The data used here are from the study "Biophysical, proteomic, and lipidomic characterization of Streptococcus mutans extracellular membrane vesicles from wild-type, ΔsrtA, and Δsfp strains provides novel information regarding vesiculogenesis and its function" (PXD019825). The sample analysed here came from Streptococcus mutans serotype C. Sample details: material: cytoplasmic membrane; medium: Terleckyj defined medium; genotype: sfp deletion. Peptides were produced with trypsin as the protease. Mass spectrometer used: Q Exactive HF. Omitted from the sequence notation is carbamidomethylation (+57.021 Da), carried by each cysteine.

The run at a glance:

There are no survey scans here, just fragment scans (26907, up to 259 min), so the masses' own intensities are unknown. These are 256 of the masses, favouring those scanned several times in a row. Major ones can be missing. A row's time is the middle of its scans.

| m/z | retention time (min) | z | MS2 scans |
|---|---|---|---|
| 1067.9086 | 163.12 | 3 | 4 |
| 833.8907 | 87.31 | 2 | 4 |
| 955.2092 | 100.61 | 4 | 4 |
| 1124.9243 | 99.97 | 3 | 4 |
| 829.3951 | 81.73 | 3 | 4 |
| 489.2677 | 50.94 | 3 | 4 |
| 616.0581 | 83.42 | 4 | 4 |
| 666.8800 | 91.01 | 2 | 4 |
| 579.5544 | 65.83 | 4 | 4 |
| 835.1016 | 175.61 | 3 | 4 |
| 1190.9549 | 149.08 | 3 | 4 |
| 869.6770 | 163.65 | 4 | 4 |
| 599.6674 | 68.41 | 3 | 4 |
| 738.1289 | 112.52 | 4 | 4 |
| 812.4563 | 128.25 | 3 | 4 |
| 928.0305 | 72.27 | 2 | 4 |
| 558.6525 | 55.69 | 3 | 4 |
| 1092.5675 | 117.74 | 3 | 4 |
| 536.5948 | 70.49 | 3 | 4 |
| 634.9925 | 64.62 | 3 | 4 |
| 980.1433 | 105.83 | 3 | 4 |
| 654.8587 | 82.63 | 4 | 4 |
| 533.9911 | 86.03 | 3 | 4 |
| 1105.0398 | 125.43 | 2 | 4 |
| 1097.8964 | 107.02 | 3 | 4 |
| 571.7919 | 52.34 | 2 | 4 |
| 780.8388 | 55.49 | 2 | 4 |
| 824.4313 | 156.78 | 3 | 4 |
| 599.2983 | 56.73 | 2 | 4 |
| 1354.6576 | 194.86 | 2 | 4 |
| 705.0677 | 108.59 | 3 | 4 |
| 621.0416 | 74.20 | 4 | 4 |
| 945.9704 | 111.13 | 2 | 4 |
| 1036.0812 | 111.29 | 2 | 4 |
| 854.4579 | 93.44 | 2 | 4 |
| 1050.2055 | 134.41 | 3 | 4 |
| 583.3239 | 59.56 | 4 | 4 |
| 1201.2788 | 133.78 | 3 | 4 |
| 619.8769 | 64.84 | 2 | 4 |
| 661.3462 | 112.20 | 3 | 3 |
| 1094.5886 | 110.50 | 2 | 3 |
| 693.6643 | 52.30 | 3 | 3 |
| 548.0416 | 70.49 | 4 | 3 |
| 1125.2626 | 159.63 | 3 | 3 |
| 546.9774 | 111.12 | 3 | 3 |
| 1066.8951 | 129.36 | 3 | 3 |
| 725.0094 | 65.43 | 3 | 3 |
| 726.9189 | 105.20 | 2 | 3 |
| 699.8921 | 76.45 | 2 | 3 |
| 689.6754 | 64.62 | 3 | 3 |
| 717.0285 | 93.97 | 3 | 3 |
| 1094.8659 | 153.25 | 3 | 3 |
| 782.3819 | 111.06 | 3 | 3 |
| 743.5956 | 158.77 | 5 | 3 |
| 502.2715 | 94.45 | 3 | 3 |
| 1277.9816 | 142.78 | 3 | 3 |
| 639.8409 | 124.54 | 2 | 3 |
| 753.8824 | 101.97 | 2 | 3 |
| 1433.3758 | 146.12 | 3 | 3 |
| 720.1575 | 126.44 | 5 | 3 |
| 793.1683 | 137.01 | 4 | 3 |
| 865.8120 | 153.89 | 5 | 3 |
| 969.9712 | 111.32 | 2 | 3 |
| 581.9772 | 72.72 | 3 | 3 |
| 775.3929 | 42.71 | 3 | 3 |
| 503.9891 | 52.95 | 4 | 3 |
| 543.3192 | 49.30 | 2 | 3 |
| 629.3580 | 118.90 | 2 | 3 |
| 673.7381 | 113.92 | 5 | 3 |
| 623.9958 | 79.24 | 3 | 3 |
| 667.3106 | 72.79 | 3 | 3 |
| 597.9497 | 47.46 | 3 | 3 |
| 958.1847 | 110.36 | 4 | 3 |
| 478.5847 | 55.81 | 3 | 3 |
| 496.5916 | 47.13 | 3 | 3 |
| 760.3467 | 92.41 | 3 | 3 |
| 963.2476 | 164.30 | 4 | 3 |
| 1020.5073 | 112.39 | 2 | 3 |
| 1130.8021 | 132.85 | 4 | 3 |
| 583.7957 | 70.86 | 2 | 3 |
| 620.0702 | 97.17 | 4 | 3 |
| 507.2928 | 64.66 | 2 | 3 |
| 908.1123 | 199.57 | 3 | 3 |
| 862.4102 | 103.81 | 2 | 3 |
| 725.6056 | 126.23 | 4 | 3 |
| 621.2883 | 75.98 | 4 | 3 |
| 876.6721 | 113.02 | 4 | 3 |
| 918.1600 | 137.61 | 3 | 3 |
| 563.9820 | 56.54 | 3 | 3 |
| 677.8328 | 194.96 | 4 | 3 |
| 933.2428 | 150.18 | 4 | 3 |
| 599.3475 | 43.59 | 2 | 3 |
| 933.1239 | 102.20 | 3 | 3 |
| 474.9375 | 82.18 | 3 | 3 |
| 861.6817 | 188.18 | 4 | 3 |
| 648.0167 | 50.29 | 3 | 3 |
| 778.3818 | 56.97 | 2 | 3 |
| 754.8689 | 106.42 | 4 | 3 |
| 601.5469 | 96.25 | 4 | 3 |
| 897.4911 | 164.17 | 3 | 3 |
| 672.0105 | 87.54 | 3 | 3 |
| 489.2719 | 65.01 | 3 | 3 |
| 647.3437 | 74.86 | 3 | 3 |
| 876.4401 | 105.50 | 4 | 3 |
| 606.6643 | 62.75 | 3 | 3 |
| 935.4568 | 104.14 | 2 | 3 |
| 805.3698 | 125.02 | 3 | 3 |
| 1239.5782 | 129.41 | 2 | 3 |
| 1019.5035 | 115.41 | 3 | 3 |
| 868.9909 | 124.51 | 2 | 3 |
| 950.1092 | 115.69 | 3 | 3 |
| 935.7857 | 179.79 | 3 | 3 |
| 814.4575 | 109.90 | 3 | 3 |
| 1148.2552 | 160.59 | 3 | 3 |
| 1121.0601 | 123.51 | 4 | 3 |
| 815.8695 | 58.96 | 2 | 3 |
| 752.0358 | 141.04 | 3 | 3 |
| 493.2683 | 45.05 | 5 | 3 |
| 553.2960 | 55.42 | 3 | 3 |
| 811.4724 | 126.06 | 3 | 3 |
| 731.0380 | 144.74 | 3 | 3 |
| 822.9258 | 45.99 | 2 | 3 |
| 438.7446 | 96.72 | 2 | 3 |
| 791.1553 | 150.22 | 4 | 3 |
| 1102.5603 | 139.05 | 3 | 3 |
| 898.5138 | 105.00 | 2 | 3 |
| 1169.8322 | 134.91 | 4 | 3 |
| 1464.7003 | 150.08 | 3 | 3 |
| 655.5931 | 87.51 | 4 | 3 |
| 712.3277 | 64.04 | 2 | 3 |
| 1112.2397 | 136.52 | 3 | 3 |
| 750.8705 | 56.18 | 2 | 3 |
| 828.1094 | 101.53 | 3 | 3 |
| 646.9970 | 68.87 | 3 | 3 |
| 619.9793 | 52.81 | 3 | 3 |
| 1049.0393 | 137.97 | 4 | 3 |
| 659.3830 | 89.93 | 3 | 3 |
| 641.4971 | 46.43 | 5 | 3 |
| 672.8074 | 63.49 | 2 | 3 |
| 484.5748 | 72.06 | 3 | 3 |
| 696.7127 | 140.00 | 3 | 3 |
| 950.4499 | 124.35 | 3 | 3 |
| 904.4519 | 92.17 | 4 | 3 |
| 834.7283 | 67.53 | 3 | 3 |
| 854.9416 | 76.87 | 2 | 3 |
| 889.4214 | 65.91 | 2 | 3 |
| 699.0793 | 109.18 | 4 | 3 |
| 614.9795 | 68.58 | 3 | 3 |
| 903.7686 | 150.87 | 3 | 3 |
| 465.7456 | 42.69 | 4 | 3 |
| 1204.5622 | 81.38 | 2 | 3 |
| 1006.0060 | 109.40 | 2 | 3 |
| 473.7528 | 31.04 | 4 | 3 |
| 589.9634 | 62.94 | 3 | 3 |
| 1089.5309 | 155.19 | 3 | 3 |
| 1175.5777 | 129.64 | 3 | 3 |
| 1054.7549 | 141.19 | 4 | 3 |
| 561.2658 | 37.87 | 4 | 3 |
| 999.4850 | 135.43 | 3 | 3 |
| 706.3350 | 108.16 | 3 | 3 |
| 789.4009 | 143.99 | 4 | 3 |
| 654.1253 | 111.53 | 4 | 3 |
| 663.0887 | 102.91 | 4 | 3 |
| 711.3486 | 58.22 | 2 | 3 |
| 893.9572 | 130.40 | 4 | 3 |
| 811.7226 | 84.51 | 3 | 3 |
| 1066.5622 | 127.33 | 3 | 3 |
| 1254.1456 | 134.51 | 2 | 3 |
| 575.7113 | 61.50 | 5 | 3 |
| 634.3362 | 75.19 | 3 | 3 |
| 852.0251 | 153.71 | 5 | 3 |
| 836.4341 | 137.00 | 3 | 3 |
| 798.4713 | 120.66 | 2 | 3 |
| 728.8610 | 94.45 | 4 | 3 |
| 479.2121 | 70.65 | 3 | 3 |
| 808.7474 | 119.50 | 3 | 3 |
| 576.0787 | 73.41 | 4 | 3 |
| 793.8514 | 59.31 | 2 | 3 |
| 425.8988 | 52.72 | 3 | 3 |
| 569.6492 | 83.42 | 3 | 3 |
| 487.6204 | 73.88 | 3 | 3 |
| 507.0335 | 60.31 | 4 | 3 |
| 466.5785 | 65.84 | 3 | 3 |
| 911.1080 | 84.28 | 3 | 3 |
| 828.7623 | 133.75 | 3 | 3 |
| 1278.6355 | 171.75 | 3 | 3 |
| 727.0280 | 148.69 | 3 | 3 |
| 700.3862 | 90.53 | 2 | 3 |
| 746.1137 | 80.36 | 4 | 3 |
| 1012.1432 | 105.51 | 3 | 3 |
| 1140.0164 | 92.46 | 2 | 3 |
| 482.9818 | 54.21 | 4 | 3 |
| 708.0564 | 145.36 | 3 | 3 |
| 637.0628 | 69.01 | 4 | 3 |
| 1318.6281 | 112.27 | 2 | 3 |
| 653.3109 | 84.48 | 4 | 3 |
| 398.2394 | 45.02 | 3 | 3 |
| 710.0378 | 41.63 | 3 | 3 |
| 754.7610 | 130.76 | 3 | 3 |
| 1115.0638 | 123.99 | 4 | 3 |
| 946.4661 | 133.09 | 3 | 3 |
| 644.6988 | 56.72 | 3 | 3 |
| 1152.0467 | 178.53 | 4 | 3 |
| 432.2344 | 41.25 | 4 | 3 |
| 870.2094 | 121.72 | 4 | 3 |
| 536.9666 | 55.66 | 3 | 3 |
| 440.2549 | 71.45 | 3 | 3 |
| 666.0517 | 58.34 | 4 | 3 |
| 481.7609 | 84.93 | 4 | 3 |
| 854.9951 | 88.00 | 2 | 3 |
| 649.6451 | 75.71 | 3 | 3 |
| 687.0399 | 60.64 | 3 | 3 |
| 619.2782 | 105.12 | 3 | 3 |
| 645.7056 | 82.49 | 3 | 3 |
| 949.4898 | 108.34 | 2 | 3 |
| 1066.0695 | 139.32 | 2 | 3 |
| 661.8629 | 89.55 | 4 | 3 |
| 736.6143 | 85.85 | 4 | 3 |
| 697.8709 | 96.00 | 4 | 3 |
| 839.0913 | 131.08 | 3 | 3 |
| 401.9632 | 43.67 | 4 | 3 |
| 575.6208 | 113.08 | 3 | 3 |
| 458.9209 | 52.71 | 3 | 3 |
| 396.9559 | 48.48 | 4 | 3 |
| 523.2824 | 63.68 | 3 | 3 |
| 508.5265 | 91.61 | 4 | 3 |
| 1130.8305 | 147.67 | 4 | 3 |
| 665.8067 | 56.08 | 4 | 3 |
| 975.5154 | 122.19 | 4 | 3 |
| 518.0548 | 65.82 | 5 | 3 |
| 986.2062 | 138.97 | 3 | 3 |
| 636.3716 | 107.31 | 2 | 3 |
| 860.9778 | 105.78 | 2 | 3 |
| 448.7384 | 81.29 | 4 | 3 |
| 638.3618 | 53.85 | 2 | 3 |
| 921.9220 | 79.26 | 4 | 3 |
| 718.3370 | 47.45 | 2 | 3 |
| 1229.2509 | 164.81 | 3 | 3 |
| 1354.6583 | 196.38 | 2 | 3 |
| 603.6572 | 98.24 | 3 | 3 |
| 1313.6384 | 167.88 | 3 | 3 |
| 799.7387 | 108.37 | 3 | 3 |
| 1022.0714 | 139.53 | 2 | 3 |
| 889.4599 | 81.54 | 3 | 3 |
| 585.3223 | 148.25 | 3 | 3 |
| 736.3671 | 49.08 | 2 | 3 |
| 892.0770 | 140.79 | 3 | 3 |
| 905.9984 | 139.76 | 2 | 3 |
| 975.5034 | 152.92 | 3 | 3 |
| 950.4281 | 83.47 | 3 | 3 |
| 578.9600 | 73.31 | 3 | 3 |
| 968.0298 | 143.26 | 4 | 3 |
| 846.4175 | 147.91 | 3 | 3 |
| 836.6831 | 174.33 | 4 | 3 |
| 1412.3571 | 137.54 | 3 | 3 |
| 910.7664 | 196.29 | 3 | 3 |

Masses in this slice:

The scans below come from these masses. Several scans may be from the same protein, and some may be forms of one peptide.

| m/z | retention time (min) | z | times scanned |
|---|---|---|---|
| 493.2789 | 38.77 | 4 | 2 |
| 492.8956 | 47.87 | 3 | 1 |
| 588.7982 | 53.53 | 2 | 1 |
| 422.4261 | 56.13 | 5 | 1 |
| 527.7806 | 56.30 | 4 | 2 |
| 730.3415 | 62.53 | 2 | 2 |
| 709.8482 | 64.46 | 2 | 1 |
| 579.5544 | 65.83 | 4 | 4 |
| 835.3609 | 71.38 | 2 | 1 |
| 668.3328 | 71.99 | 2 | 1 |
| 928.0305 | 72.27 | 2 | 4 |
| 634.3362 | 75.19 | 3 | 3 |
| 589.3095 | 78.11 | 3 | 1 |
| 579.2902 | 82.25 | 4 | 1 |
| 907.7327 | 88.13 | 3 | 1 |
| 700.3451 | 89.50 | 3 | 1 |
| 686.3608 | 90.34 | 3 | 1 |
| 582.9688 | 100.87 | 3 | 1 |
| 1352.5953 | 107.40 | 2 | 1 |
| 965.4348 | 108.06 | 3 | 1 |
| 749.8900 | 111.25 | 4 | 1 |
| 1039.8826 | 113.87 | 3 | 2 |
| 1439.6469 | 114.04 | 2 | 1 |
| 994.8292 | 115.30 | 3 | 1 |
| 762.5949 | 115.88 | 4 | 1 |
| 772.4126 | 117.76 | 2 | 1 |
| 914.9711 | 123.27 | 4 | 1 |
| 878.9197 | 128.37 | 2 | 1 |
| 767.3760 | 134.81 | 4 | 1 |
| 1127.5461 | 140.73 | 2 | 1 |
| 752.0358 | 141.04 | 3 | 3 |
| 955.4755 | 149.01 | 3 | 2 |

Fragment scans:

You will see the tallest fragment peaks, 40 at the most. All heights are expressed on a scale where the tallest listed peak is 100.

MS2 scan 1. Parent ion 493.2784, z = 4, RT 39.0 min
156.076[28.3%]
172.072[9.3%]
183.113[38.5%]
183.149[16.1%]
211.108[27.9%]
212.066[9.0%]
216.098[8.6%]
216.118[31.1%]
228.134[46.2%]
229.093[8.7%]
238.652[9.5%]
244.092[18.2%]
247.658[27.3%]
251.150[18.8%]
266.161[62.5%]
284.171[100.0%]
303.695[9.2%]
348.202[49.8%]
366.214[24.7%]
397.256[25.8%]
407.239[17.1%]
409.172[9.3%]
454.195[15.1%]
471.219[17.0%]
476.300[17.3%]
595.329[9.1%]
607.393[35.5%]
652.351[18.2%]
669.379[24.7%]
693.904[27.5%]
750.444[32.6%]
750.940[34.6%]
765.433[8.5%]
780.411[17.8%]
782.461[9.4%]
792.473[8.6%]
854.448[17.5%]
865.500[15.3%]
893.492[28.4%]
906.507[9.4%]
ID: LNNEINRPINGQIPLHK - 0.99
Protein: Ribonucleoside-diphosphate reductase (SMU_668c, Q8DV42)
Ions assigned:
284.171  y2 +HK
397.256  y3 +L
247.658  y4^2+ +P
607.393  y5 +I
792.473  y7 +GQ
906.507  y8 +N
693.904  y12^2+
750.444  y13^2+ +I
228.134  b2 +LN
471.219  b4 +NE
854.448  b7 +INR
266.161  y2-H2O
476.300  y4-H2O
211.108  b2-NH3
454.195  b4-NH3
172.072  int(NG)
216.098  int(NE-CO)
229.093  int(NN)
244.092  int(NE)
251.150  int(LH)
348.202  int(PLH)
750.940  y13^2+ M+1

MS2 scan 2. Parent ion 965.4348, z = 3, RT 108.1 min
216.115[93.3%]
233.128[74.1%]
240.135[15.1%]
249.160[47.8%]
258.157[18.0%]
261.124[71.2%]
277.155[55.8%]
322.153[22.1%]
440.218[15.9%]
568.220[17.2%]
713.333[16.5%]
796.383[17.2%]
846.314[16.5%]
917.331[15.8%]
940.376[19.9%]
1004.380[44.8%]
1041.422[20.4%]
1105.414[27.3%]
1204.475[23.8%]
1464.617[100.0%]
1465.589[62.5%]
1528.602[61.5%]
ID: IYYPAAGLSTDTIPYYTSAYDMDM[Oxidation]R - 0.85; alternatively other - 0.15
Protein: Ribonucleoside-diphosphate reductase (SMU_668c, Q8DV42)
Ions assigned:
322.153  y2 +M[Oxidation]R
568.220  y4 +MD
846.314  y6 +YD
917.331  y7 +A
1004.380  y8 +S
1105.414  y9 +T
1528.602  y12 +PYY
277.155  b2 +IY
440.218  b3 +Y
258.157  y2-CH4SO
940.376  y8-CH4SO
1041.422  y9-CH4SO
249.160  a2
240.135  int(PAA)

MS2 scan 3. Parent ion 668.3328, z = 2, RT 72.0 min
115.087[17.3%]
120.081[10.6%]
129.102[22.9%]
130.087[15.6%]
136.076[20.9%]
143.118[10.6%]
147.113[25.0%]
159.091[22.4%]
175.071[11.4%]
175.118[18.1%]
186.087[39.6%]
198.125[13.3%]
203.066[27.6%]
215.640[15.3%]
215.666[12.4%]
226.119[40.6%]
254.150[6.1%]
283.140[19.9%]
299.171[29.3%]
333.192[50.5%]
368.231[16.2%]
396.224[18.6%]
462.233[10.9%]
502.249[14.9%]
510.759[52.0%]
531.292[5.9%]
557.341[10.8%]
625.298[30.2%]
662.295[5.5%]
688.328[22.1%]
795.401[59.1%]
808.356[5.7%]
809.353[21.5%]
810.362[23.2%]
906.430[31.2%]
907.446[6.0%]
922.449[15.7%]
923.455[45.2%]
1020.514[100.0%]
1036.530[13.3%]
ID: SDIPQGIYEWK - 0.99
Protein: Ribonucleoside-diphosphate reductase (SMU_668c, Q8DV42)
Ions assigned:
147.113  y1 +K
333.192  y2 +W
462.233  y3 +E
625.298  y4 +Y
795.401  y6 +GI
923.455  y7 +Q
1020.514  y8 +P
510.759  y8^2+
203.066  b2 +SD
129.102  y1-H2O
130.087  y1-NH3
906.430  y7-NH3
502.249  y8-NH3^2+
175.071  a2
186.087  int(QG)
198.125  int(PQ-CO)
226.119  int(PQ)
283.140  int(PQG)
299.171  int(QGI)
396.224  int(IPQG)
688.328  int(PQGIYE)
136.076  Imm-Y
159.091  Imm-W

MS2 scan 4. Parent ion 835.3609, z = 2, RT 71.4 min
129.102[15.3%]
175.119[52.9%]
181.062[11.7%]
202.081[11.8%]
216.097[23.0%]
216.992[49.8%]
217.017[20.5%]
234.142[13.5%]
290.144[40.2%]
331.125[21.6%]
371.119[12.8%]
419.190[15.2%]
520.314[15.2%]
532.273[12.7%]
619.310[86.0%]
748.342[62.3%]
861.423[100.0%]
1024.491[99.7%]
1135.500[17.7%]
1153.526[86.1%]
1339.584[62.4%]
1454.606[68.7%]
ID: TNDGEEYLESIEDR - 0.99
Protein: Ribonucleoside-diphosphate reductase (SMU_668c, Q8DV42)
Ions assigned:
175.119  y1 +R
290.144  y2 +D
419.190  y3 +E
532.273  y4 +I
619.310  y5 +S
748.342  y6 +E
861.423  y7 +L
1024.491  y8 +Y
1153.526  y9 +E
1339.584  y11 +GE
1454.606  y12 +D
216.097  b2 +TN
331.125  b3 +D
371.119  b4-NH3

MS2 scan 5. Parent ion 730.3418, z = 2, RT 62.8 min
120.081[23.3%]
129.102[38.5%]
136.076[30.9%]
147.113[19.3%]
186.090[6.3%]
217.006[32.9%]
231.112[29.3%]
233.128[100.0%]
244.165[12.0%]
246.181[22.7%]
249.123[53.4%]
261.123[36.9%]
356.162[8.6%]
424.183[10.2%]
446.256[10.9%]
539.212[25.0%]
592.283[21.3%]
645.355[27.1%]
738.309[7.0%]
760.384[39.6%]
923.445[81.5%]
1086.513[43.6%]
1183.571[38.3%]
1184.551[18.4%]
ID: EFPYYDAQAEVK - 0.99
Protein: Glutamine amidotransferase domain-containing protein (SMU_1228c, Q8DTU5)
Ions assigned:
147.113  y1 +K
246.181  y2 +V
446.256  y4 +AE
645.355  y6 +AQ
760.384  y7 +D
923.445  y8 +Y
1086.513  y9 +Y
1183.571  y10 +P
592.283  y10^2+
129.102  y1-H2O
356.162  b3-H2O
249.123  a2
233.128  int(PY-CO)
261.123  int(PY)
539.212  int(PYYD)
738.309  int(PYYDAQ)
120.081  Imm-F
136.076  Imm-Y

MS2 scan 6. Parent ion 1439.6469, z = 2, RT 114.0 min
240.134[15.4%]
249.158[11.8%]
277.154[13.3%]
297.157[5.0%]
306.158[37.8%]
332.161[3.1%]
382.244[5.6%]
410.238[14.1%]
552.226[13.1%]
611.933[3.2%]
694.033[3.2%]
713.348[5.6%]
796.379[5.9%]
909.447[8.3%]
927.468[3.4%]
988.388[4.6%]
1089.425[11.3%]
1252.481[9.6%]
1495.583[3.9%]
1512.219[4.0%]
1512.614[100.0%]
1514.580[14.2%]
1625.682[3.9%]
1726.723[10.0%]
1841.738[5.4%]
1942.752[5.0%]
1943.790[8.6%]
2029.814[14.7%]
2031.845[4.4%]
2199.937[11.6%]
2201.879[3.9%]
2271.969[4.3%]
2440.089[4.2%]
Compared with scan 2, this peptide measures about 16.00 Da lighter. Recurring here: that scan's b2. Shifted by that mass: scan 2's y2 to 306.158, y4 to 552.226, y8 to 988.388, y9 to 1089.425, y12 to 1512.614.
ID: IYYPAAGLSTDTIPYYTSAYDMDMR - 0.99
Protein: Ribonucleoside-diphosphate reductase (SMU_668c, Q8DV42)
Ions assigned:
306.158  y2 +MR
552.226  y4 +MD
988.388  y8
1089.425  y9 +T
1252.481  y10 +Y
1512.614  y12 +PY
1625.682  y13 +I
1726.723  y14 +T
1841.738  y15 +D
2029.814  y17 +ST
2199.937  y19 +GL
277.154  b2 +IY
1495.583  y12-NH3
2440.089  b22-H2O
249.158  a2
240.134  int(PAA)
410.238  int(PAAGL)

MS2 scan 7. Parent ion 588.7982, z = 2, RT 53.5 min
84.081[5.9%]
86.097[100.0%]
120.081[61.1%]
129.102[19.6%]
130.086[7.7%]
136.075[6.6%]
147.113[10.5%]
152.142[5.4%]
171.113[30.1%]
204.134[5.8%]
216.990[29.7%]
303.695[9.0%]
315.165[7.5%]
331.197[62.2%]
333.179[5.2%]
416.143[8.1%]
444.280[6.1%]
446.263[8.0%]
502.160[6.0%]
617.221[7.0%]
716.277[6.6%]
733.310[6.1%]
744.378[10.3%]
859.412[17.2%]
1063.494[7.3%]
ID: IGFDDANIPSK - 0.99
Protein: FAD:protein FMN transferase (IGS65_002805, A0AAX1K3V2)
Ions assigned:
147.113  y1 +K
331.197  y3 +PS
444.280  y4 +I
744.378  y7 +DAN
859.412  y8 +D
1063.494  y10 +GF
171.113  b2 +IG
733.310  b7
129.102  y1-H2O
130.086  y1-NH3
716.277  b7-NH3
416.143  int(DDAN)
84.081  Imm-K-NH3
86.097  Imm-L/I
120.081  Imm-F

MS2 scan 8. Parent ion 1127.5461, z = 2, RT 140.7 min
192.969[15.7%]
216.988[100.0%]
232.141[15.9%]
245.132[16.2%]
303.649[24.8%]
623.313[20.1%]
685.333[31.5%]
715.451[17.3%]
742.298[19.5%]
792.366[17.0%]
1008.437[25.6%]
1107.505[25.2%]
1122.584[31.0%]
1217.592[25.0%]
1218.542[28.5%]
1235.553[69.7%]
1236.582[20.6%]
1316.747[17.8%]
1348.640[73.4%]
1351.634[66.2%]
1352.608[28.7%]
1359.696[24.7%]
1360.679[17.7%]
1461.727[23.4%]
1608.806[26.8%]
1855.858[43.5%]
ID: GELVSCFLIQVTDDMNSIGR - 0.90
Protein: Ribonucleoside-diphosphate reductase (SMU_668c, Q8DV42)
Ions assigned:
232.141  y2 +GR
792.366  y7
1008.437  y9 +TD
1107.505  y10 +V
1235.553  y11 +Q
1348.640  y12 +I
1461.727  y13 +L
1608.806  y14 +F
1855.858  y16 +SC
1218.542  y11-NH3

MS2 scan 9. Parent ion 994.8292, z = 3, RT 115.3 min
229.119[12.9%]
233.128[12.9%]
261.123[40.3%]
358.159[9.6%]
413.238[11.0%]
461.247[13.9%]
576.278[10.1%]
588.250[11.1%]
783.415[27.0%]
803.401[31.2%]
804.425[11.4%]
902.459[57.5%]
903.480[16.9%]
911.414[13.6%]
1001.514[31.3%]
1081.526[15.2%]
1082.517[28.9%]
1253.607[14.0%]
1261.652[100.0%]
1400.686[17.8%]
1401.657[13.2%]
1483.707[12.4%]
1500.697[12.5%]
ID: DLETEISKLQQESGYPYVVNIDTANR - 0.90
Protein: Ribonucleoside-diphosphate reductase (SMU_668c, Q8DV42)
Ions assigned:
461.247  y4
576.278  y5 +D
803.401  y7 +NI
902.459  y8 +V
1261.652  y11 +PYV
229.119  b2 +DL
358.159  b3 +E
588.250  b5 +TE
1483.707  b13-H2O
1081.526  b19-H2O^2+
233.128  int(YP-CO)
261.123  int(YP)

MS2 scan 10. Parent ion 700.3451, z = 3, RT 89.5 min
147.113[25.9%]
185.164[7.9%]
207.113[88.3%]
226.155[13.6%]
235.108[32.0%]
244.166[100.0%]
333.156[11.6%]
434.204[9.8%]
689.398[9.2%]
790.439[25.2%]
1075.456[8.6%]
ID: YADGSYFDKYVTGQFIPK - 0.90
Protein: Ribonucleoside-diphosphate reductase (SMU_668c, Q8DV42)
Ions assigned:
147.113  y1 +K
244.166  y2 +P
689.398  y6
790.439  y7 +T
235.108  b2 +YA
226.155  y2-H2O
207.113  a2
333.156  int(GQF)
434.204  int(TGQF)

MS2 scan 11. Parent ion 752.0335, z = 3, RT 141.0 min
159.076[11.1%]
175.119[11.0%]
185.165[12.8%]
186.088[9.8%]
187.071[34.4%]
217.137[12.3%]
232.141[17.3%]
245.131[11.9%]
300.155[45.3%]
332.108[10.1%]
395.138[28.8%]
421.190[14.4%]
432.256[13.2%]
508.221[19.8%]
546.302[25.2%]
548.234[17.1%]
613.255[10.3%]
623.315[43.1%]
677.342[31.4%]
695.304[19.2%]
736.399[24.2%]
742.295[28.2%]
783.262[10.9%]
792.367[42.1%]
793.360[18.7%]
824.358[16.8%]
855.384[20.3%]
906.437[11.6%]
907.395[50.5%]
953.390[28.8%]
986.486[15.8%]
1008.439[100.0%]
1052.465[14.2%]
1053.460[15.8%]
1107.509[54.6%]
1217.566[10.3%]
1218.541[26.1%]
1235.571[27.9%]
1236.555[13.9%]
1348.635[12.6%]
The same neutral mass as scan 8, in a different charge state and at about the same time. Shared peaks include that scan's y2, y7, y9, y10, y11 and y12.
ID: GELVSCFLIQVTDDMNSIGR - 0.99
Protein: Ribonucleoside-diphosphate reductase (SMU_668c, Q8DV42)
Ions assigned:
175.119  y1 +R
232.141  y2 +G
432.256  y4 +SI
546.302  y5 +N
677.342  y6 +M
792.367  y7 +D
907.395  y8 +D
1008.439  y9 +T
1107.509  y10 +V
1235.571  y11 +Q
1348.635  y12 +I
187.071  b2 +GE
300.155  b3 +L
793.360  b7
906.437  b8 +L
1217.566  y11-H2O
1218.541  y11-NH3
159.076  a2
332.108  int(TDD)
395.138  int(SCF)
421.190  int(CFL)
508.221  int(SCFL)

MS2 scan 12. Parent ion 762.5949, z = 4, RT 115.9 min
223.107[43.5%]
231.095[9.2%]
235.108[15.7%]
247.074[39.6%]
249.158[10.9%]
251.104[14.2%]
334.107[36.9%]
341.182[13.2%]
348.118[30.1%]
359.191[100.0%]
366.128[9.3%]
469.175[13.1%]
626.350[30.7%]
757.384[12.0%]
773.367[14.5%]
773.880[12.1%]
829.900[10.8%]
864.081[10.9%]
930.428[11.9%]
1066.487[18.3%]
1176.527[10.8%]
ID: MDSYLSDFSDDLLVGHWHGDMPGLPDK - 0.90
Protein: Glutamine amidotransferase domain-containing protein (SMU_1228c, Q8DTU5)
Ions assigned:
359.191  y3 +PDK
626.350  y6 +PGL
757.384  y7 +M
1066.487  y10 +HGD
773.367  y14^2+
829.900  y15^2+ +L
247.074  b2 +MD
334.107  b3 +S
341.182  y3-H2O
223.107  int(SY-CO)
235.108  int(FS)
251.104  int(SY)
348.118  int(DSY-H2O)
366.128  int(DSY)

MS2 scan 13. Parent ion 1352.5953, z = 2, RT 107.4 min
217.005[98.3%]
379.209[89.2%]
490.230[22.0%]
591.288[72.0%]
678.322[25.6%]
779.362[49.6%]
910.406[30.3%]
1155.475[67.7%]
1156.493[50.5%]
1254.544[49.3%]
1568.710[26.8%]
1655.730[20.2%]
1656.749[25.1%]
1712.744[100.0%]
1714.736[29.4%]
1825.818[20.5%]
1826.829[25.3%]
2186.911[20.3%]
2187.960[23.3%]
ID: MGTDISCNLGSTNVVNMMTSPDFGR - 0.90
Protein: Ribonucleoside-diphosphate reductase (SMU_668c, Q8DV42)
Ions assigned:
379.209  y3 +FGR
591.288  y5 +PD
678.322  y6 +S
779.362  y7 +T
910.406  y8 +M
1155.475  y10 +NM
1254.544  y11 +V
1568.710  y14 +TNV
1655.730  y15 +S
1712.744  y16 +G
1825.818  y17 +L
2186.911  y20 +SCN
1826.829  y17 M+1

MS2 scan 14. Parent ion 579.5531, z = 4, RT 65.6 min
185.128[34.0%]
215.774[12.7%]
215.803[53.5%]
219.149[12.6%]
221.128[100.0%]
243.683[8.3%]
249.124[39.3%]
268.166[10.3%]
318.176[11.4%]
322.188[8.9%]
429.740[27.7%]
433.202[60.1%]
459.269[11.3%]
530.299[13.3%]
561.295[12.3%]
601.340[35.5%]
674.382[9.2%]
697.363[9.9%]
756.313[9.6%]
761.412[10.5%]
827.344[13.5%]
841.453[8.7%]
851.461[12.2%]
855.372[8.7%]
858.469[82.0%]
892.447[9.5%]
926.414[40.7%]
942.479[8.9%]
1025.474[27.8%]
ID: ALTFVTDSSHIDAVPSIKN[Deamidated]GNK - 0.85; alternatively other - 0.15
Protein: Ribonucleoside-diphosphate reductase (SMU_668c, Q8DV42)
Ions assigned:
318.176  y3 +GNK
433.202  y4 +N[Deamidated]
561.295  y5 +K
674.382  y6 +I
761.412  y7 +S
858.469  y8 +P
429.740  y8^2+
697.363  y13^2+
892.447  y17^2+
185.128  b2 +AL
841.453  y8-NH3
268.166  b3-H2O
221.128  int(TF-CO)
249.124  int(TF)

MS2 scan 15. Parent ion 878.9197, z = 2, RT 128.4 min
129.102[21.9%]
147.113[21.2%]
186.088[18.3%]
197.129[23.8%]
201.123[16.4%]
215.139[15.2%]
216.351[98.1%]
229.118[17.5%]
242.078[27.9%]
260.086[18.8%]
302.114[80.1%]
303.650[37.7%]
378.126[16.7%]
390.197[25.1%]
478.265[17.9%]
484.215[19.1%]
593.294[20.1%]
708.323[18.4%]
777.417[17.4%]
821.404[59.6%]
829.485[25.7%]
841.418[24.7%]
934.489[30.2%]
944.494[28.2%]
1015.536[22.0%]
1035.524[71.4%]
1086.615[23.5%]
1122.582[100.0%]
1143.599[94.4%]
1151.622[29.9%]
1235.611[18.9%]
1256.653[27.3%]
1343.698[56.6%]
ID: GSDFDLSTILDDSLMK - 0.99
Protein: Alpha-amylase (IGS65_000785, A0AAX1K3C9)
Ions assigned:
147.113  y1 +K
478.265  y4 +SLM
593.294  y5 +D
708.323  y6 +D
821.404  y7 +L
934.489  y8 +I
1035.524  y9 +T
1122.582  y10 +S
260.086  b3 +GSD
129.102  y1-H2O
242.078  b3-H2O
378.126  int(DFD)

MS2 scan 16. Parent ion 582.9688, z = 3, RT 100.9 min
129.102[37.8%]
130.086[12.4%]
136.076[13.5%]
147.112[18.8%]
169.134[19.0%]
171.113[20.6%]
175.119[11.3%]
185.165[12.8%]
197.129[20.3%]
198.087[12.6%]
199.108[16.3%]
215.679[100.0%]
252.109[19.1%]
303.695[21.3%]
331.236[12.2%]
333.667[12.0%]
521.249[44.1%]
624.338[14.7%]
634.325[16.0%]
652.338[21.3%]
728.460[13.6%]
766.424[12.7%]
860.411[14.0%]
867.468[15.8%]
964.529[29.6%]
ID: NHSISLMPTIDFLMK - 0.90
Protein: tRNA (Adenosine(37)-N6)-threonylcarbamoyltransferase complex dimerization subunit type 1 TsaB (tsaB, A0AAX1K0E1)
Ions assigned:
147.112  y1 +K
766.424  y6
867.468  y7 +T
964.529  y8 +P
252.109  b2 +NH
652.338  b6
129.102  y1-H2O
130.086  y1-NH3
521.249  b5-H2O
634.325  b6-H2O

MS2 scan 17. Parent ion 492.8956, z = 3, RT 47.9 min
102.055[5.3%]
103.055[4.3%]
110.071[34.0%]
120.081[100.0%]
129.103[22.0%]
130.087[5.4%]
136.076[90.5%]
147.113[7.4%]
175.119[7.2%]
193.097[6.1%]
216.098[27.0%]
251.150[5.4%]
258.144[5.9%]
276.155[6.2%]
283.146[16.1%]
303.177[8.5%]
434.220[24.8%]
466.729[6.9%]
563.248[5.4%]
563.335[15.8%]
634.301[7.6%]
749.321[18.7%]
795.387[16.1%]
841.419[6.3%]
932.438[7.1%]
ID: FYAYHGVFSEEK - 0.90
Protein: 7,8-dihydroneopterin aldolase (folB, A0AAX1K401)
Ions assigned:
147.113  y1 +K
276.155  y2 +E
795.387  y7
932.438  y8 +H
466.729  y8^2+
129.103  y1-H2O
130.087  y1-NH3
258.144  y2-H2O
283.146  a2
102.055  Imm-E
110.071  Imm-H
120.081  Imm-F
136.076  Imm-Y

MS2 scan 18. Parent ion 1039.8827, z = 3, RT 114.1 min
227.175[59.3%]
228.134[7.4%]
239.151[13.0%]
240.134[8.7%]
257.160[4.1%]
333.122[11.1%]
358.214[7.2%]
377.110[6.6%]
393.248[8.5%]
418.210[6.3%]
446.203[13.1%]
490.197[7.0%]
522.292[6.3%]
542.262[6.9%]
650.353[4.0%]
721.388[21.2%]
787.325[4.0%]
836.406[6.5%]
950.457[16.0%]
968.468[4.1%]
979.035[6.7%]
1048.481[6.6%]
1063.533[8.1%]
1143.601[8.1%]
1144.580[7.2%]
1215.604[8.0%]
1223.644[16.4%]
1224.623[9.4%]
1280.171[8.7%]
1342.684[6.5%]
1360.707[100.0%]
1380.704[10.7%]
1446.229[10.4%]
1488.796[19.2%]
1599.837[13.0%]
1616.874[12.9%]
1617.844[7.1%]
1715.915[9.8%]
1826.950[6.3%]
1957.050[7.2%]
ID: IIMSNLCSEILQVQKPSLINDAQEFVK - 0.99
Protein: Ribonucleoside-diphosphate reductase (SMU_668c, Q8DV42)
Ions assigned:
393.248  y3 +FVK
522.292  y4 +E
650.353  y5 +Q
721.388  y6 +A
836.406  y7 +D
950.457  y8 +N
1063.533  y9 +I
1360.707  y12 +PSL
1488.796  y13 +K
1616.874  y14 +Q
1715.915  y15 +V
1957.050  y17 +LQ
979.035  y17^2+
1143.601  y20^2+ +SEI
1223.644  y21^2+ +C
1280.171  y22^2+ +L
1380.704  y24^2+ +SN
1446.229  y25^2+ +M
227.175  b2 +II
358.214  b3 +M
1048.481  b9
1342.684  y12-H2O
1599.837  y14-NH3
1826.950  y16-NH3
542.262  b5-NH3
228.134  int(NL)
257.160  int(QK)
333.122  int(MSN)
377.110  int(CSE)
446.203  int(IMSN)
490.197  int(LCSE)

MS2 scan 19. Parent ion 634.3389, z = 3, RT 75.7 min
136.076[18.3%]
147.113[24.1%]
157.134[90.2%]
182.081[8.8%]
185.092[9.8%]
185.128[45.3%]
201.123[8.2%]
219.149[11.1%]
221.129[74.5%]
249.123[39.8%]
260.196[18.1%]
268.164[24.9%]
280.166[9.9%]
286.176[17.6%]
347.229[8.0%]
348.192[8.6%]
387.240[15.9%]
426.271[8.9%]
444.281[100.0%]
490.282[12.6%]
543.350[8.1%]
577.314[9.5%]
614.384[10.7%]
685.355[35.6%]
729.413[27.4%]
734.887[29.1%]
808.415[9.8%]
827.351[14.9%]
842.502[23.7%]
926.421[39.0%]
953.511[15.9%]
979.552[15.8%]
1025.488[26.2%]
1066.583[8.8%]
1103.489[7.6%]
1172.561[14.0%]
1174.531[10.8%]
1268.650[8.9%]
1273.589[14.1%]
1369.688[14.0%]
Compared with scan 14, the neutral mass is about 414.19 Da lighter. Recurring here: scan 14's b2. Moved by the same mass, divided by the ion's charge: that scan's y6 to 260.196 (y2 here), y7 to 347.229 (y3 here), y8 to 444.281 (y4 here), y17^2+ to 685.355 (y13^2+ here).
ID: ALTFVTDSSHIDAVPSIK - 0.99
Protein: Ribonucleoside-diphosphate reductase (SMU_668c, Q8DV42)
Ions assigned:
147.113  y1 +K
260.196  y2 +I
347.229  y3 +S
444.281  y4 +P
543.350  y5 +V
614.384  y6 +A
729.413  y7 +D
842.502  y8 +I
979.552  y9 +H
490.282  y9^2+
1066.583  y10 +S
577.314  y11^2+ +S
1268.650  y12 +D
1369.688  y13 +T
685.355  y13^2+
734.887  y14^2+ +V
808.415  y15^2+ +F
185.128  b2 +AL
286.176  b3 +T
426.271  y4-H2O
268.164  b3-H2O
157.134  a2
185.092  int(PS)
201.123  int(VT)
221.129  int(TF-CO)
249.123  int(TF)
348.192  int(TFV)

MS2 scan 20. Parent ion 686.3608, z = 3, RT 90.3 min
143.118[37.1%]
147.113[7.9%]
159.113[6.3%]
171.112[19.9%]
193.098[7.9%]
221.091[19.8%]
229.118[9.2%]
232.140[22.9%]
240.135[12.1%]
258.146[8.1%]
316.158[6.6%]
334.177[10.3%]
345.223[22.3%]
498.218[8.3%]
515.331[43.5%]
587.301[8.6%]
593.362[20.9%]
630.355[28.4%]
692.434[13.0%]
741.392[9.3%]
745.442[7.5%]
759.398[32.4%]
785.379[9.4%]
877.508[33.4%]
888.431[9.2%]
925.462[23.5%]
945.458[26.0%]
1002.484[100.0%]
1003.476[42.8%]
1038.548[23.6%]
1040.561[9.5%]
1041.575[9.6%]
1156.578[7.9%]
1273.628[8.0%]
ID: TDKLEDTVNYGQVFSVLK selected as M+1 - 0.90
Protein: 7,8-dihydroneopterin aldolase (folB, A0AAX1K401)
Ions assigned:
147.113  y1 +K
593.362  y5
692.434  y6 +V
877.508  y8 +GQ
1040.561  y9 +Y
587.301  b5
785.379  b7-H2O

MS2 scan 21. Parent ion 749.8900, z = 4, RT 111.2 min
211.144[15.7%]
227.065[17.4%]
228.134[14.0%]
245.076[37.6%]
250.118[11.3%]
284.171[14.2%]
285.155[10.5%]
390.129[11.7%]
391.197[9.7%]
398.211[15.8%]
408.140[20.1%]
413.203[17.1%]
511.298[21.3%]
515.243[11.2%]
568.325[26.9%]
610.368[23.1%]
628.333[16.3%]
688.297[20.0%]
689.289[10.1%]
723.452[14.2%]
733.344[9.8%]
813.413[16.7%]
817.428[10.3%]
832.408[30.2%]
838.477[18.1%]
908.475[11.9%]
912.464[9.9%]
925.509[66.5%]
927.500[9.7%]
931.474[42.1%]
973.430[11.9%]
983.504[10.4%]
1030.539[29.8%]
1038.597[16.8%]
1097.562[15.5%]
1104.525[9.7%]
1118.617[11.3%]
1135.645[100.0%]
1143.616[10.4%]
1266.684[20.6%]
ID: EDYLNAVNALKEQEIMPISDIVLNHK - 0.90
Protein: Alpha-amylase (IGS65_000785, A0AAX1K3C9)
Ions assigned:
284.171  y2 +HK
398.211  y3 +N
511.298  y4 +L
610.368  y5 +V
723.452  y6 +I
838.477  y7 +D
925.509  y8 +S
1038.597  y9 +I
1135.645  y10 +P
568.325  y10^2+
1266.684  y11 +M
245.076  b2 +ED
408.140  b3 +Y
908.475  y8-NH3
1118.617  y10-NH3
227.065  b2-H2O
390.129  b3-H2O
688.297  b6-H2O
973.430  b9-NH3
211.144  int(PI)
228.134  int(LN)
285.155  int(NAV)
391.197  int(YLN)
413.203  int(PISD)
515.243  int(KEQE)

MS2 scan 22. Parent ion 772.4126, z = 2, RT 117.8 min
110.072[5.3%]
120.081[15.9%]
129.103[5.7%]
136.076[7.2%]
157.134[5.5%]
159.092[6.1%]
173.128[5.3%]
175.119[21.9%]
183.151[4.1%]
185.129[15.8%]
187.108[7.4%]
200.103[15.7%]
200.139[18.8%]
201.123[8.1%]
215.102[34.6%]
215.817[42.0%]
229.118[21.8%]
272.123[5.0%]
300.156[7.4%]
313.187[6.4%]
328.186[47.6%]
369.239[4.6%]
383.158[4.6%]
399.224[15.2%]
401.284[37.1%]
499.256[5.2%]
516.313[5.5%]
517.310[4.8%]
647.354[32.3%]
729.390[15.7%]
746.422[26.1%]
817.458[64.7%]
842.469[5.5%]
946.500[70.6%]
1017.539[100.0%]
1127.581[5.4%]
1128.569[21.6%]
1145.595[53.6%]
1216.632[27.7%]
ID: VDLAQAEAVMDLIR - 0.99
Protein: tRNA modification GTPase MnmE (mnmE, Q8DTT8)
Ions assigned:
175.119  y1 +R
401.284  y3 +LI
516.313  y4 +D
647.354  y5 +M
746.422  y6 +V
817.458  y7 +A
946.500  y8 +E
1017.539  y9 +A
1145.595  y10 +Q
1216.632  y11 +A
215.102  b2 +VD
328.186  b3 +L
399.224  b4 +A
729.390  y6-NH3
1127.581  y10-H2O
1128.569  y10-NH3
187.108  a2
157.134  int(LA-CO)
185.129  int(LA)
200.103  int(AQ)
201.123  int(DL-CO)
229.118  int(DL)
272.123  int(AEA)
300.156  int(DLA)
313.187  int(LAQ)

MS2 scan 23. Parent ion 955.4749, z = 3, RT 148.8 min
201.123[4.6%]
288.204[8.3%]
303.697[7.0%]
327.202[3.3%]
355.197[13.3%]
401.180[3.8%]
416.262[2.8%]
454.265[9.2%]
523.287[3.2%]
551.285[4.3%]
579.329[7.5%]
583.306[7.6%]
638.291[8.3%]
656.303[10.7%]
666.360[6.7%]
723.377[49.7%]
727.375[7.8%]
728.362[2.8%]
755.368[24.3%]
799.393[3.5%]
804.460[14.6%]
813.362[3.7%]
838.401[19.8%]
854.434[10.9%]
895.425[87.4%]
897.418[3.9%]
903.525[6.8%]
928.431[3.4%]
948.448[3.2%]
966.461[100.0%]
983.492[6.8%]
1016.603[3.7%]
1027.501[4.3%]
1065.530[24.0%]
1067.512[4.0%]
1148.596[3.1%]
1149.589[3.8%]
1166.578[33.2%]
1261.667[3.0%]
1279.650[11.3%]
ID: no peptide assigned

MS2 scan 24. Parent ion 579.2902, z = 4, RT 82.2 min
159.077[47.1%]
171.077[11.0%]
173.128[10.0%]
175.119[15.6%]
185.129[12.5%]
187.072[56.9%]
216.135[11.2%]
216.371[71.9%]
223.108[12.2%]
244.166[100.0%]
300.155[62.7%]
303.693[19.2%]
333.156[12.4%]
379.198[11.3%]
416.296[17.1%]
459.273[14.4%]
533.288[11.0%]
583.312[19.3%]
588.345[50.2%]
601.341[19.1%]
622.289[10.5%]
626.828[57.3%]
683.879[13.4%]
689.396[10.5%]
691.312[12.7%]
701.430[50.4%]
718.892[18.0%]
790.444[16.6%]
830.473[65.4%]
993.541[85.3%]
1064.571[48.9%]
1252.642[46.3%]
Relative to scan 10, the neutral mass is about 215.12 Da heavier. Recurring here: scan 10's y2, y6 and y7.
ID: SKYADGSYFDKYVTGQFIPK - 0.90
Protein: Ribonucleoside-diphosphate reductase (SMU_668c, Q8DV42)
Ions assigned:
244.166  y2 +PK
689.396  y6
790.444  y7 +T
216.135  b2 +SK
379.198  b3 +Y
622.289  b6 +ADG
691.312  b7-H2O

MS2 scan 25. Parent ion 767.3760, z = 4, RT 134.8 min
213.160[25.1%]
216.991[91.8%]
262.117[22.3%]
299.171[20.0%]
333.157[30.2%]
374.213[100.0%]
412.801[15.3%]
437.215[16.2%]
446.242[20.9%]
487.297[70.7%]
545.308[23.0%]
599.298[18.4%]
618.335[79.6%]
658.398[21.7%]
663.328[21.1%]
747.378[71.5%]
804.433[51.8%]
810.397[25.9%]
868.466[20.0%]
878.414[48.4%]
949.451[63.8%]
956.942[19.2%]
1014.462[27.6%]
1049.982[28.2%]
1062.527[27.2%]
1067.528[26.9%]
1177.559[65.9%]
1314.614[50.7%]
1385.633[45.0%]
ID: VLFNALYFADGNENLAHDLAMEMIAQR - 0.99
Protein: Ribonucleoside-diphosphate reductase (SMU_668c, Q8DV42)
Ions assigned:
374.213  y3 +AQR
487.297  y4 +I
618.335  y5 +M
747.378  y6 +E
878.414  y7 +M
949.451  y8 +A
1062.527  y9 +L
1177.559  y10 +D
1314.614  y11 +H
1385.633  y12 +A
956.942  y17^2+
1014.462  y18^2+ +D
1049.982  y19^2+ +A
213.160  b2 +VL
545.308  b5 +FNA
658.398  b6 +L
804.433  b7-NH3
262.117  int(FN)
299.171  int(NAL)
437.215  int(LAHD)

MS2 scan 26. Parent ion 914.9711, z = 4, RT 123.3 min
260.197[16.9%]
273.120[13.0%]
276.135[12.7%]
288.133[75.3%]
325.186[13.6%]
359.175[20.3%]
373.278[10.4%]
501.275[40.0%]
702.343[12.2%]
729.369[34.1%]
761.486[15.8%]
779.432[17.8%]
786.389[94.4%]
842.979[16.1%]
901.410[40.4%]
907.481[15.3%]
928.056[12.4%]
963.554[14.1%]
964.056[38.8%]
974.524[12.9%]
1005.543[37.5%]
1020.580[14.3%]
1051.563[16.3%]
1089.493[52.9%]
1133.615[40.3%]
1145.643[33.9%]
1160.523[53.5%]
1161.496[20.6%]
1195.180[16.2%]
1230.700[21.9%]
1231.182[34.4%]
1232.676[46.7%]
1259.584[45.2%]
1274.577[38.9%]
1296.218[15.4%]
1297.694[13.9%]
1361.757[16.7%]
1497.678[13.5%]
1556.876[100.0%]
ID: FSANSDDSELMAVNHLAGIKPVQVQEDLFQLIK - 0.90
Protein: FAD:protein FMN transferase (IGS65_002805, A0AAX1K3V2)
Ions assigned:
260.197  y2 +IK
373.278  y3 +L
761.486  y6 +LFQ
1005.543  y8 +ED
1133.615  y9 +Q
1232.676  y10 +V
1556.876  y13 +PVQ
842.979  y14^2+ +K
963.554  y17^2+ +AGI
1145.643  y20^2+ +NHL
1195.180  y21^2+ +V
1230.700  y22^2+ +A
1296.218  y23^2+ +M
288.133  b3-H2O
273.120  int(SAN)
276.135  int(FQ)
325.186  int(PVQ)

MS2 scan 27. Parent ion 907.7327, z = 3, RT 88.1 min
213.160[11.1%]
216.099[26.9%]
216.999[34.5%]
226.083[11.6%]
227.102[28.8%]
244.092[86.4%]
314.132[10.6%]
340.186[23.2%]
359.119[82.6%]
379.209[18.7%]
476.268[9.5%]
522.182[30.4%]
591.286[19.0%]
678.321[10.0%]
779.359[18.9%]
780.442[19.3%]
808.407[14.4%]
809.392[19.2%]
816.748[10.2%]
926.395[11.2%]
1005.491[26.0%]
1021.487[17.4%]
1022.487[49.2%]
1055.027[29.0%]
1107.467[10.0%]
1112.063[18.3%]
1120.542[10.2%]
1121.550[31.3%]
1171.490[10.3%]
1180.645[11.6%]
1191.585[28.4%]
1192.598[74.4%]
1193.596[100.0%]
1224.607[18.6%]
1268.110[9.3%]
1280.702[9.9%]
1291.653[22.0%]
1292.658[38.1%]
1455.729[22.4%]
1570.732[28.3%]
ID: MGTDISCNLGSTNVVNMM[Oxidation]TSPDFGR selected as M+1 - 0.75; alternatively MGTDISCNLGSTNVVNM[Oxidation]MTSPDFGR selected as M+1 - 0.10; alternatively other - 0.15
Same sequence; the site is what is uncertain.
Protein: Ribonucleoside-diphosphate reductase (SMU_668c, Q8DV42)
Ions assigned (top candidate):
379.209  y3 +FGR
591.286  y5 +PD
678.321  y6 +S
779.359  y7 +T
926.395  y8 +M[Oxidation]
1171.490  y10 +NM

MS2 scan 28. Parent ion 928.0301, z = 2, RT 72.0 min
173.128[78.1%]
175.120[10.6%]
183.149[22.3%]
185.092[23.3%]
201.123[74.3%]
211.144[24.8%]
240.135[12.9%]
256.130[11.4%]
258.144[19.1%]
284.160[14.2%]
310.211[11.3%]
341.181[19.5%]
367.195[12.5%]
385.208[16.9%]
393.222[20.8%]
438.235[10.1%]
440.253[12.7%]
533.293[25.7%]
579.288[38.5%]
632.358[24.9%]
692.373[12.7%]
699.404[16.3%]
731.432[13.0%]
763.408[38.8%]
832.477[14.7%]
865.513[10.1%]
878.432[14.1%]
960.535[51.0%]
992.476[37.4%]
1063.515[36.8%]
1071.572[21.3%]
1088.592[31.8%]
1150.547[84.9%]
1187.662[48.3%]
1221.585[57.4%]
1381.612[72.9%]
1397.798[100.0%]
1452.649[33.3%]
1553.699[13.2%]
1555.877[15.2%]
ID: TVVGTPIVQGATVVGTVEK - 0.99
Protein: Large ribosomal subunit protein bL21 (rplU, Q8DUQ6)
Ions assigned:
533.293  y5
632.358  y6 +V
731.432  y7 +V
832.477  y8 +T
960.535  y10 +GA
1088.592  y11 +Q
1187.662  y12 +V
1397.798  y14 +PI
699.404  y14^2+
1555.877  y16 +GT
201.123  b2 +TV
258.144  y2-H2O
1071.572  y11-NH3
440.253  b5-H2O
173.128  a2
183.149  int(PI-CO)
211.144  int(PI)
256.130  int(GTP)
310.211  int(PIV)
Probably mixed in: SITTACASANDAIGEAFR (2+, m/z 927.94): y1 175.120, y3 393.222, y5 579.288, y6 692.373, y7 763.408, y8 878.432, y9 992.476, y10 1063.515, y11 1150.547, y12 1221.585, y13 1381.612, y14 1452.649, y15 1553.699

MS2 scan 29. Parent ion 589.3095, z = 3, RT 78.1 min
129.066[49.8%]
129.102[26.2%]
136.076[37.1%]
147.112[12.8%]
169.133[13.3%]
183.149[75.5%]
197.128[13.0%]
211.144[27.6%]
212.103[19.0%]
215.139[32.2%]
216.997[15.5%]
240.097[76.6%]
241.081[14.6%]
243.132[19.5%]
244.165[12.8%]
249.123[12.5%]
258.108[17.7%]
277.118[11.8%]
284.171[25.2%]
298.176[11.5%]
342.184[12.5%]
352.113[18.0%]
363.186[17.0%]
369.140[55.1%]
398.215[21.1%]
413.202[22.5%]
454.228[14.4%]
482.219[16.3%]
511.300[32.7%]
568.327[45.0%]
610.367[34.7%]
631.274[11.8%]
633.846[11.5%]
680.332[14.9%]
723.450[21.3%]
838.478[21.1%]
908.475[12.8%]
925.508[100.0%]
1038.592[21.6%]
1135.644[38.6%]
Against scan 21, this peptide measures about 1230.62 Da lighter. The peaks in common include scan 21's y4, y5, y6, y7, y8, y9, y10 and y10^2+.
ID: EQEIMPISDIVLNHK - 0.99
Protein: Alpha-amylase (IGS65_000785, A0AAX1K3C9)
Ions assigned:
147.112  y1 +K
284.171  y2 +H
398.215  y3 +N
511.300  y4 +L
610.367  y5 +V
723.450  y6 +I
838.478  y7 +D
925.508  y8 +S
1038.592  y9 +I
1135.644  y10 +P
568.327  y10^2+
633.846  y11^2+ +M
258.108  b2 +EQ
631.274  b5 +EIM
129.102  y1-H2O
908.475  y8-NH3
240.097  b2-H2O
241.081  b2-NH3
369.140  b3-H2O
482.219  b4-H2O
183.149  int(PI-CO)
211.144  int(PI)
215.139  int(EI-CO)
243.132  int(EI)
298.176  int(PIS)
342.184  int(IMP)
413.202  int(PISD)

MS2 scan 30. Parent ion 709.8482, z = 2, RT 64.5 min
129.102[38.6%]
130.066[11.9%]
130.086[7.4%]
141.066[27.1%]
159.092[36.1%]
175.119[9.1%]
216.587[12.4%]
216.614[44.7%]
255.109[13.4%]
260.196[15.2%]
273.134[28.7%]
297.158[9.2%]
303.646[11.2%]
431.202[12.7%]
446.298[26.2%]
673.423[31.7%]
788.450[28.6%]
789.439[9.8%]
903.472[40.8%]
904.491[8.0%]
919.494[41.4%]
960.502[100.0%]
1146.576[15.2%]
ID: no confident match

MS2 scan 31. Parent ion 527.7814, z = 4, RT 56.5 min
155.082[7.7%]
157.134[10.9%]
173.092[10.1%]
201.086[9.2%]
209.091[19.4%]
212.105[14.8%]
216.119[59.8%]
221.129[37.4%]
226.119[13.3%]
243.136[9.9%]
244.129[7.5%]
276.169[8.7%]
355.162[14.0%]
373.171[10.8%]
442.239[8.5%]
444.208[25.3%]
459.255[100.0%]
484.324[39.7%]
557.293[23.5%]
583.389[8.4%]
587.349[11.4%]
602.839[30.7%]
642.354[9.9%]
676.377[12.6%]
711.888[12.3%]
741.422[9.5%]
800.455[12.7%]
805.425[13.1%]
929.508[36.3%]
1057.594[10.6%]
ID: DKEALEAFFKENVKPNTK - 0.99
Protein: Ribonucleoside-diphosphate reductase (SMU_668c, Q8DV42)
Ions assigned:
459.255  y4
587.349  y5 +K
800.455  y7 +NV
929.508  y8 +E
1057.594  y9 +K
602.839  y10^2+ +F
676.377  y11^2+ +F
711.888  y12^2+ +A
244.129  b2 +DK
373.171  b3 +E
444.208  b4 +A
557.293  b5 +L
173.092  y3-NH3^2+
221.129  y4-H2O^2+
226.119  b2-H2O
355.162  b3-H2O
201.086  int(EA)
212.105  int(PN)
243.136  int(LE)
276.169  int(FK)

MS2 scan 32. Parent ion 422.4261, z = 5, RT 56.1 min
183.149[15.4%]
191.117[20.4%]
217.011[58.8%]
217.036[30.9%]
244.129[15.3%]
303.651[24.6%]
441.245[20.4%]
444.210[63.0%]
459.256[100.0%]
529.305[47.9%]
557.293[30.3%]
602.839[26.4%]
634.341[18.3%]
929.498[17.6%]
Same neutral mass as scan 31, at another charge and at about the same time. Shared peaks include scan 31's b2, b4, b5, y4, y8 and y10^2+.
ID: DKEALEAFFKENVKPNTK - 0.90
Protein: Ribonucleoside-diphosphate reductase (SMU_668c, Q8DV42)
Ions assigned:
459.256  y4
929.498  y8
529.305  y9^2+ +K
602.839  y10^2+ +F
244.129  b2 +DK
444.210  b4 +EA
557.293  b5 +L
441.245  y4-H2O

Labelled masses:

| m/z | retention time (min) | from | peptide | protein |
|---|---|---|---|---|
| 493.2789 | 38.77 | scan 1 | LNNEINRPINGQIPLHK | Ribonucleoside-diphosphate reductase (Q8DV42) |
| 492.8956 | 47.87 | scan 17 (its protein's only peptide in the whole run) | FYAYHGVFSEEK | folB (rests on one peptide) |
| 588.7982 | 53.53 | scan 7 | IGFDDANIPSK | FAD:protein FMN transferase (A0AAX1K3V2) |
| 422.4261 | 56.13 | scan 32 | DKEALEAFFKENVKPNTK | Ribonucleoside-diphosphate reductase (Q8DV42) |
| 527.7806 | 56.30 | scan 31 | DKEALEAFFKENVKPNTK | Ribonucleoside-diphosphate reductase (Q8DV42) |
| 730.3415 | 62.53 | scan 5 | EFPYYDAQAEVK | Glutamine amidotransferase domain-containing protein (Q8DTU5) |
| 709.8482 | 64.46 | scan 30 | unknown | - |
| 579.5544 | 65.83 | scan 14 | ALTFVTDSSHIDAVPSIKN[Deamidated]GNK | Ribonucleoside-diphosphate reductase (Q8DV42) |
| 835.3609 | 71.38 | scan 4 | TNDGEEYLESIEDR | Ribonucleoside-diphosphate reductase (Q8DV42) |
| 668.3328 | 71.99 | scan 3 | SDIPQGIYEWK | Ribonucleoside-diphosphate reductase (Q8DV42) |
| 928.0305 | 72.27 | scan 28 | TVVGTPIVQGATVVGTVEK | rplU |
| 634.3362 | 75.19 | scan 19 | ALTFVTDSSHIDAVPSIK | Ribonucleoside-diphosphate reductase (Q8DV42) |
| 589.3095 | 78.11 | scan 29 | EQEIMPISDIVLNHK | Alpha-amylase (A0AAX1K3C9) |
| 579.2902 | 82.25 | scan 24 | SKYADGSYFDKYVTGQFIPK | Ribonucleoside-diphosphate reductase (Q8DV42) |
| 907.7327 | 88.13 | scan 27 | MGTDISCNLGSTNVVNMM[Oxidation]TSPDFGR selected as M+1 (site uncertain) | Ribonucleoside-diphosphate reductase (Q8DV42) |
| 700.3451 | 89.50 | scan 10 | YADGSYFDKYVTGQFIPK | Ribonucleoside-diphosphate reductase (Q8DV42) |
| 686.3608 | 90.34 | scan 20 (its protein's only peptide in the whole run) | TDKLEDTVNYGQVFSVLK selected as M+1 | folB (rests on one peptide) |
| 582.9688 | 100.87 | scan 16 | NHSISLMPTIDFLMK | tsaB |
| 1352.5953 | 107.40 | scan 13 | MGTDISCNLGSTNVVNMMTSPDFGR | Ribonucleoside-diphosphate reductase (Q8DV42) |
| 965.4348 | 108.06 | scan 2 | IYYPAAGLSTDTIPYYTSAYDMDM[Oxidation]R | Ribonucleoside-diphosphate reductase (Q8DV42) |
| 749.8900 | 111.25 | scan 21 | EDYLNAVNALKEQEIMPISDIVLNHK | Alpha-amylase (A0AAX1K3C9) |
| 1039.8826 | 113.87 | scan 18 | IIMSNLCSEILQVQKPSLINDAQEFVK | Ribonucleoside-diphosphate reductase (Q8DV42) |
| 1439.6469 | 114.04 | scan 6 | IYYPAAGLSTDTIPYYTSAYDMDMR | Ribonucleoside-diphosphate reductase (Q8DV42) |
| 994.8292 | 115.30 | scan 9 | DLETEISKLQQESGYPYVVNIDTANR | Ribonucleoside-diphosphate reductase (Q8DV42) |
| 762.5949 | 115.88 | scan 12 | MDSYLSDFSDDLLVGHWHGDMPGLPDK | Glutamine amidotransferase domain-containing protein (Q8DTU5) |
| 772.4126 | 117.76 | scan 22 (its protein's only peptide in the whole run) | VDLAQAEAVMDLIR | mnmE (rests on one peptide) |
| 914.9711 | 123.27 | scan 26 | FSANSDDSELMAVNHLAGIKPVQVQEDLFQLIK | FAD:protein FMN transferase (A0AAX1K3V2) |
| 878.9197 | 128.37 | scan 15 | GSDFDLSTILDDSLMK | Alpha-amylase (A0AAX1K3C9) |
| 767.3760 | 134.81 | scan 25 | VLFNALYFADGNENLAHDLAMEMIAQR | Ribonucleoside-diphosphate reductase (Q8DV42) |
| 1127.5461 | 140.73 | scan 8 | GELVSCFLIQVTDDMNSIGR | Ribonucleoside-diphosphate reductase (Q8DV42) |
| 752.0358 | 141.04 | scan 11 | GELVSCFLIQVTDDMNSIGR | Ribonucleoside-diphosphate reductase (Q8DV42) |
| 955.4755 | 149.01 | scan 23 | unknown | - |

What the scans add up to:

- Scans 1, 2, 3, 4, 6, 8, 9, 10, 11, 13, 14, 18, 19, 24, 25, 27, 31 and 32: 14 peptides of Ribonucleoside-diphosphate reductase (SMU_668c, Q8DV42). These scans cover residues 14-48, 110-150, 167-186, 343-368, 376-427, 435-456, 520-539, 612-636 and 661-671 of its 719 residues.
- Scans 5 and 12: 2 peptides of Glutamine amidotransferase domain-containing protein (SMU_1228c, Q8DTU5). These scans cover residues 64-75 and 126-152 of its 236 residues.
- Scans 7 and 26: 2 peptides of FAD:protein FMN transferase (IGS65_002805, A0AAX1K3V2). These scans cover residues 41-73 and 99-109 of its 311 residues.
- Scans 15, 21 and 29: 3 peptides of Alpha-amylase (IGS65_000785, A0AAX1K3C9). These scans cover residues 80-105 and 302-317 of its 486 residues.
- Scans 17 and 20: 2 peptides of 7,8-dihydroneopterin aldolase (folB, A0AAX1K401). These scans cover residues 11-22 and 44-61 of its 120 residues.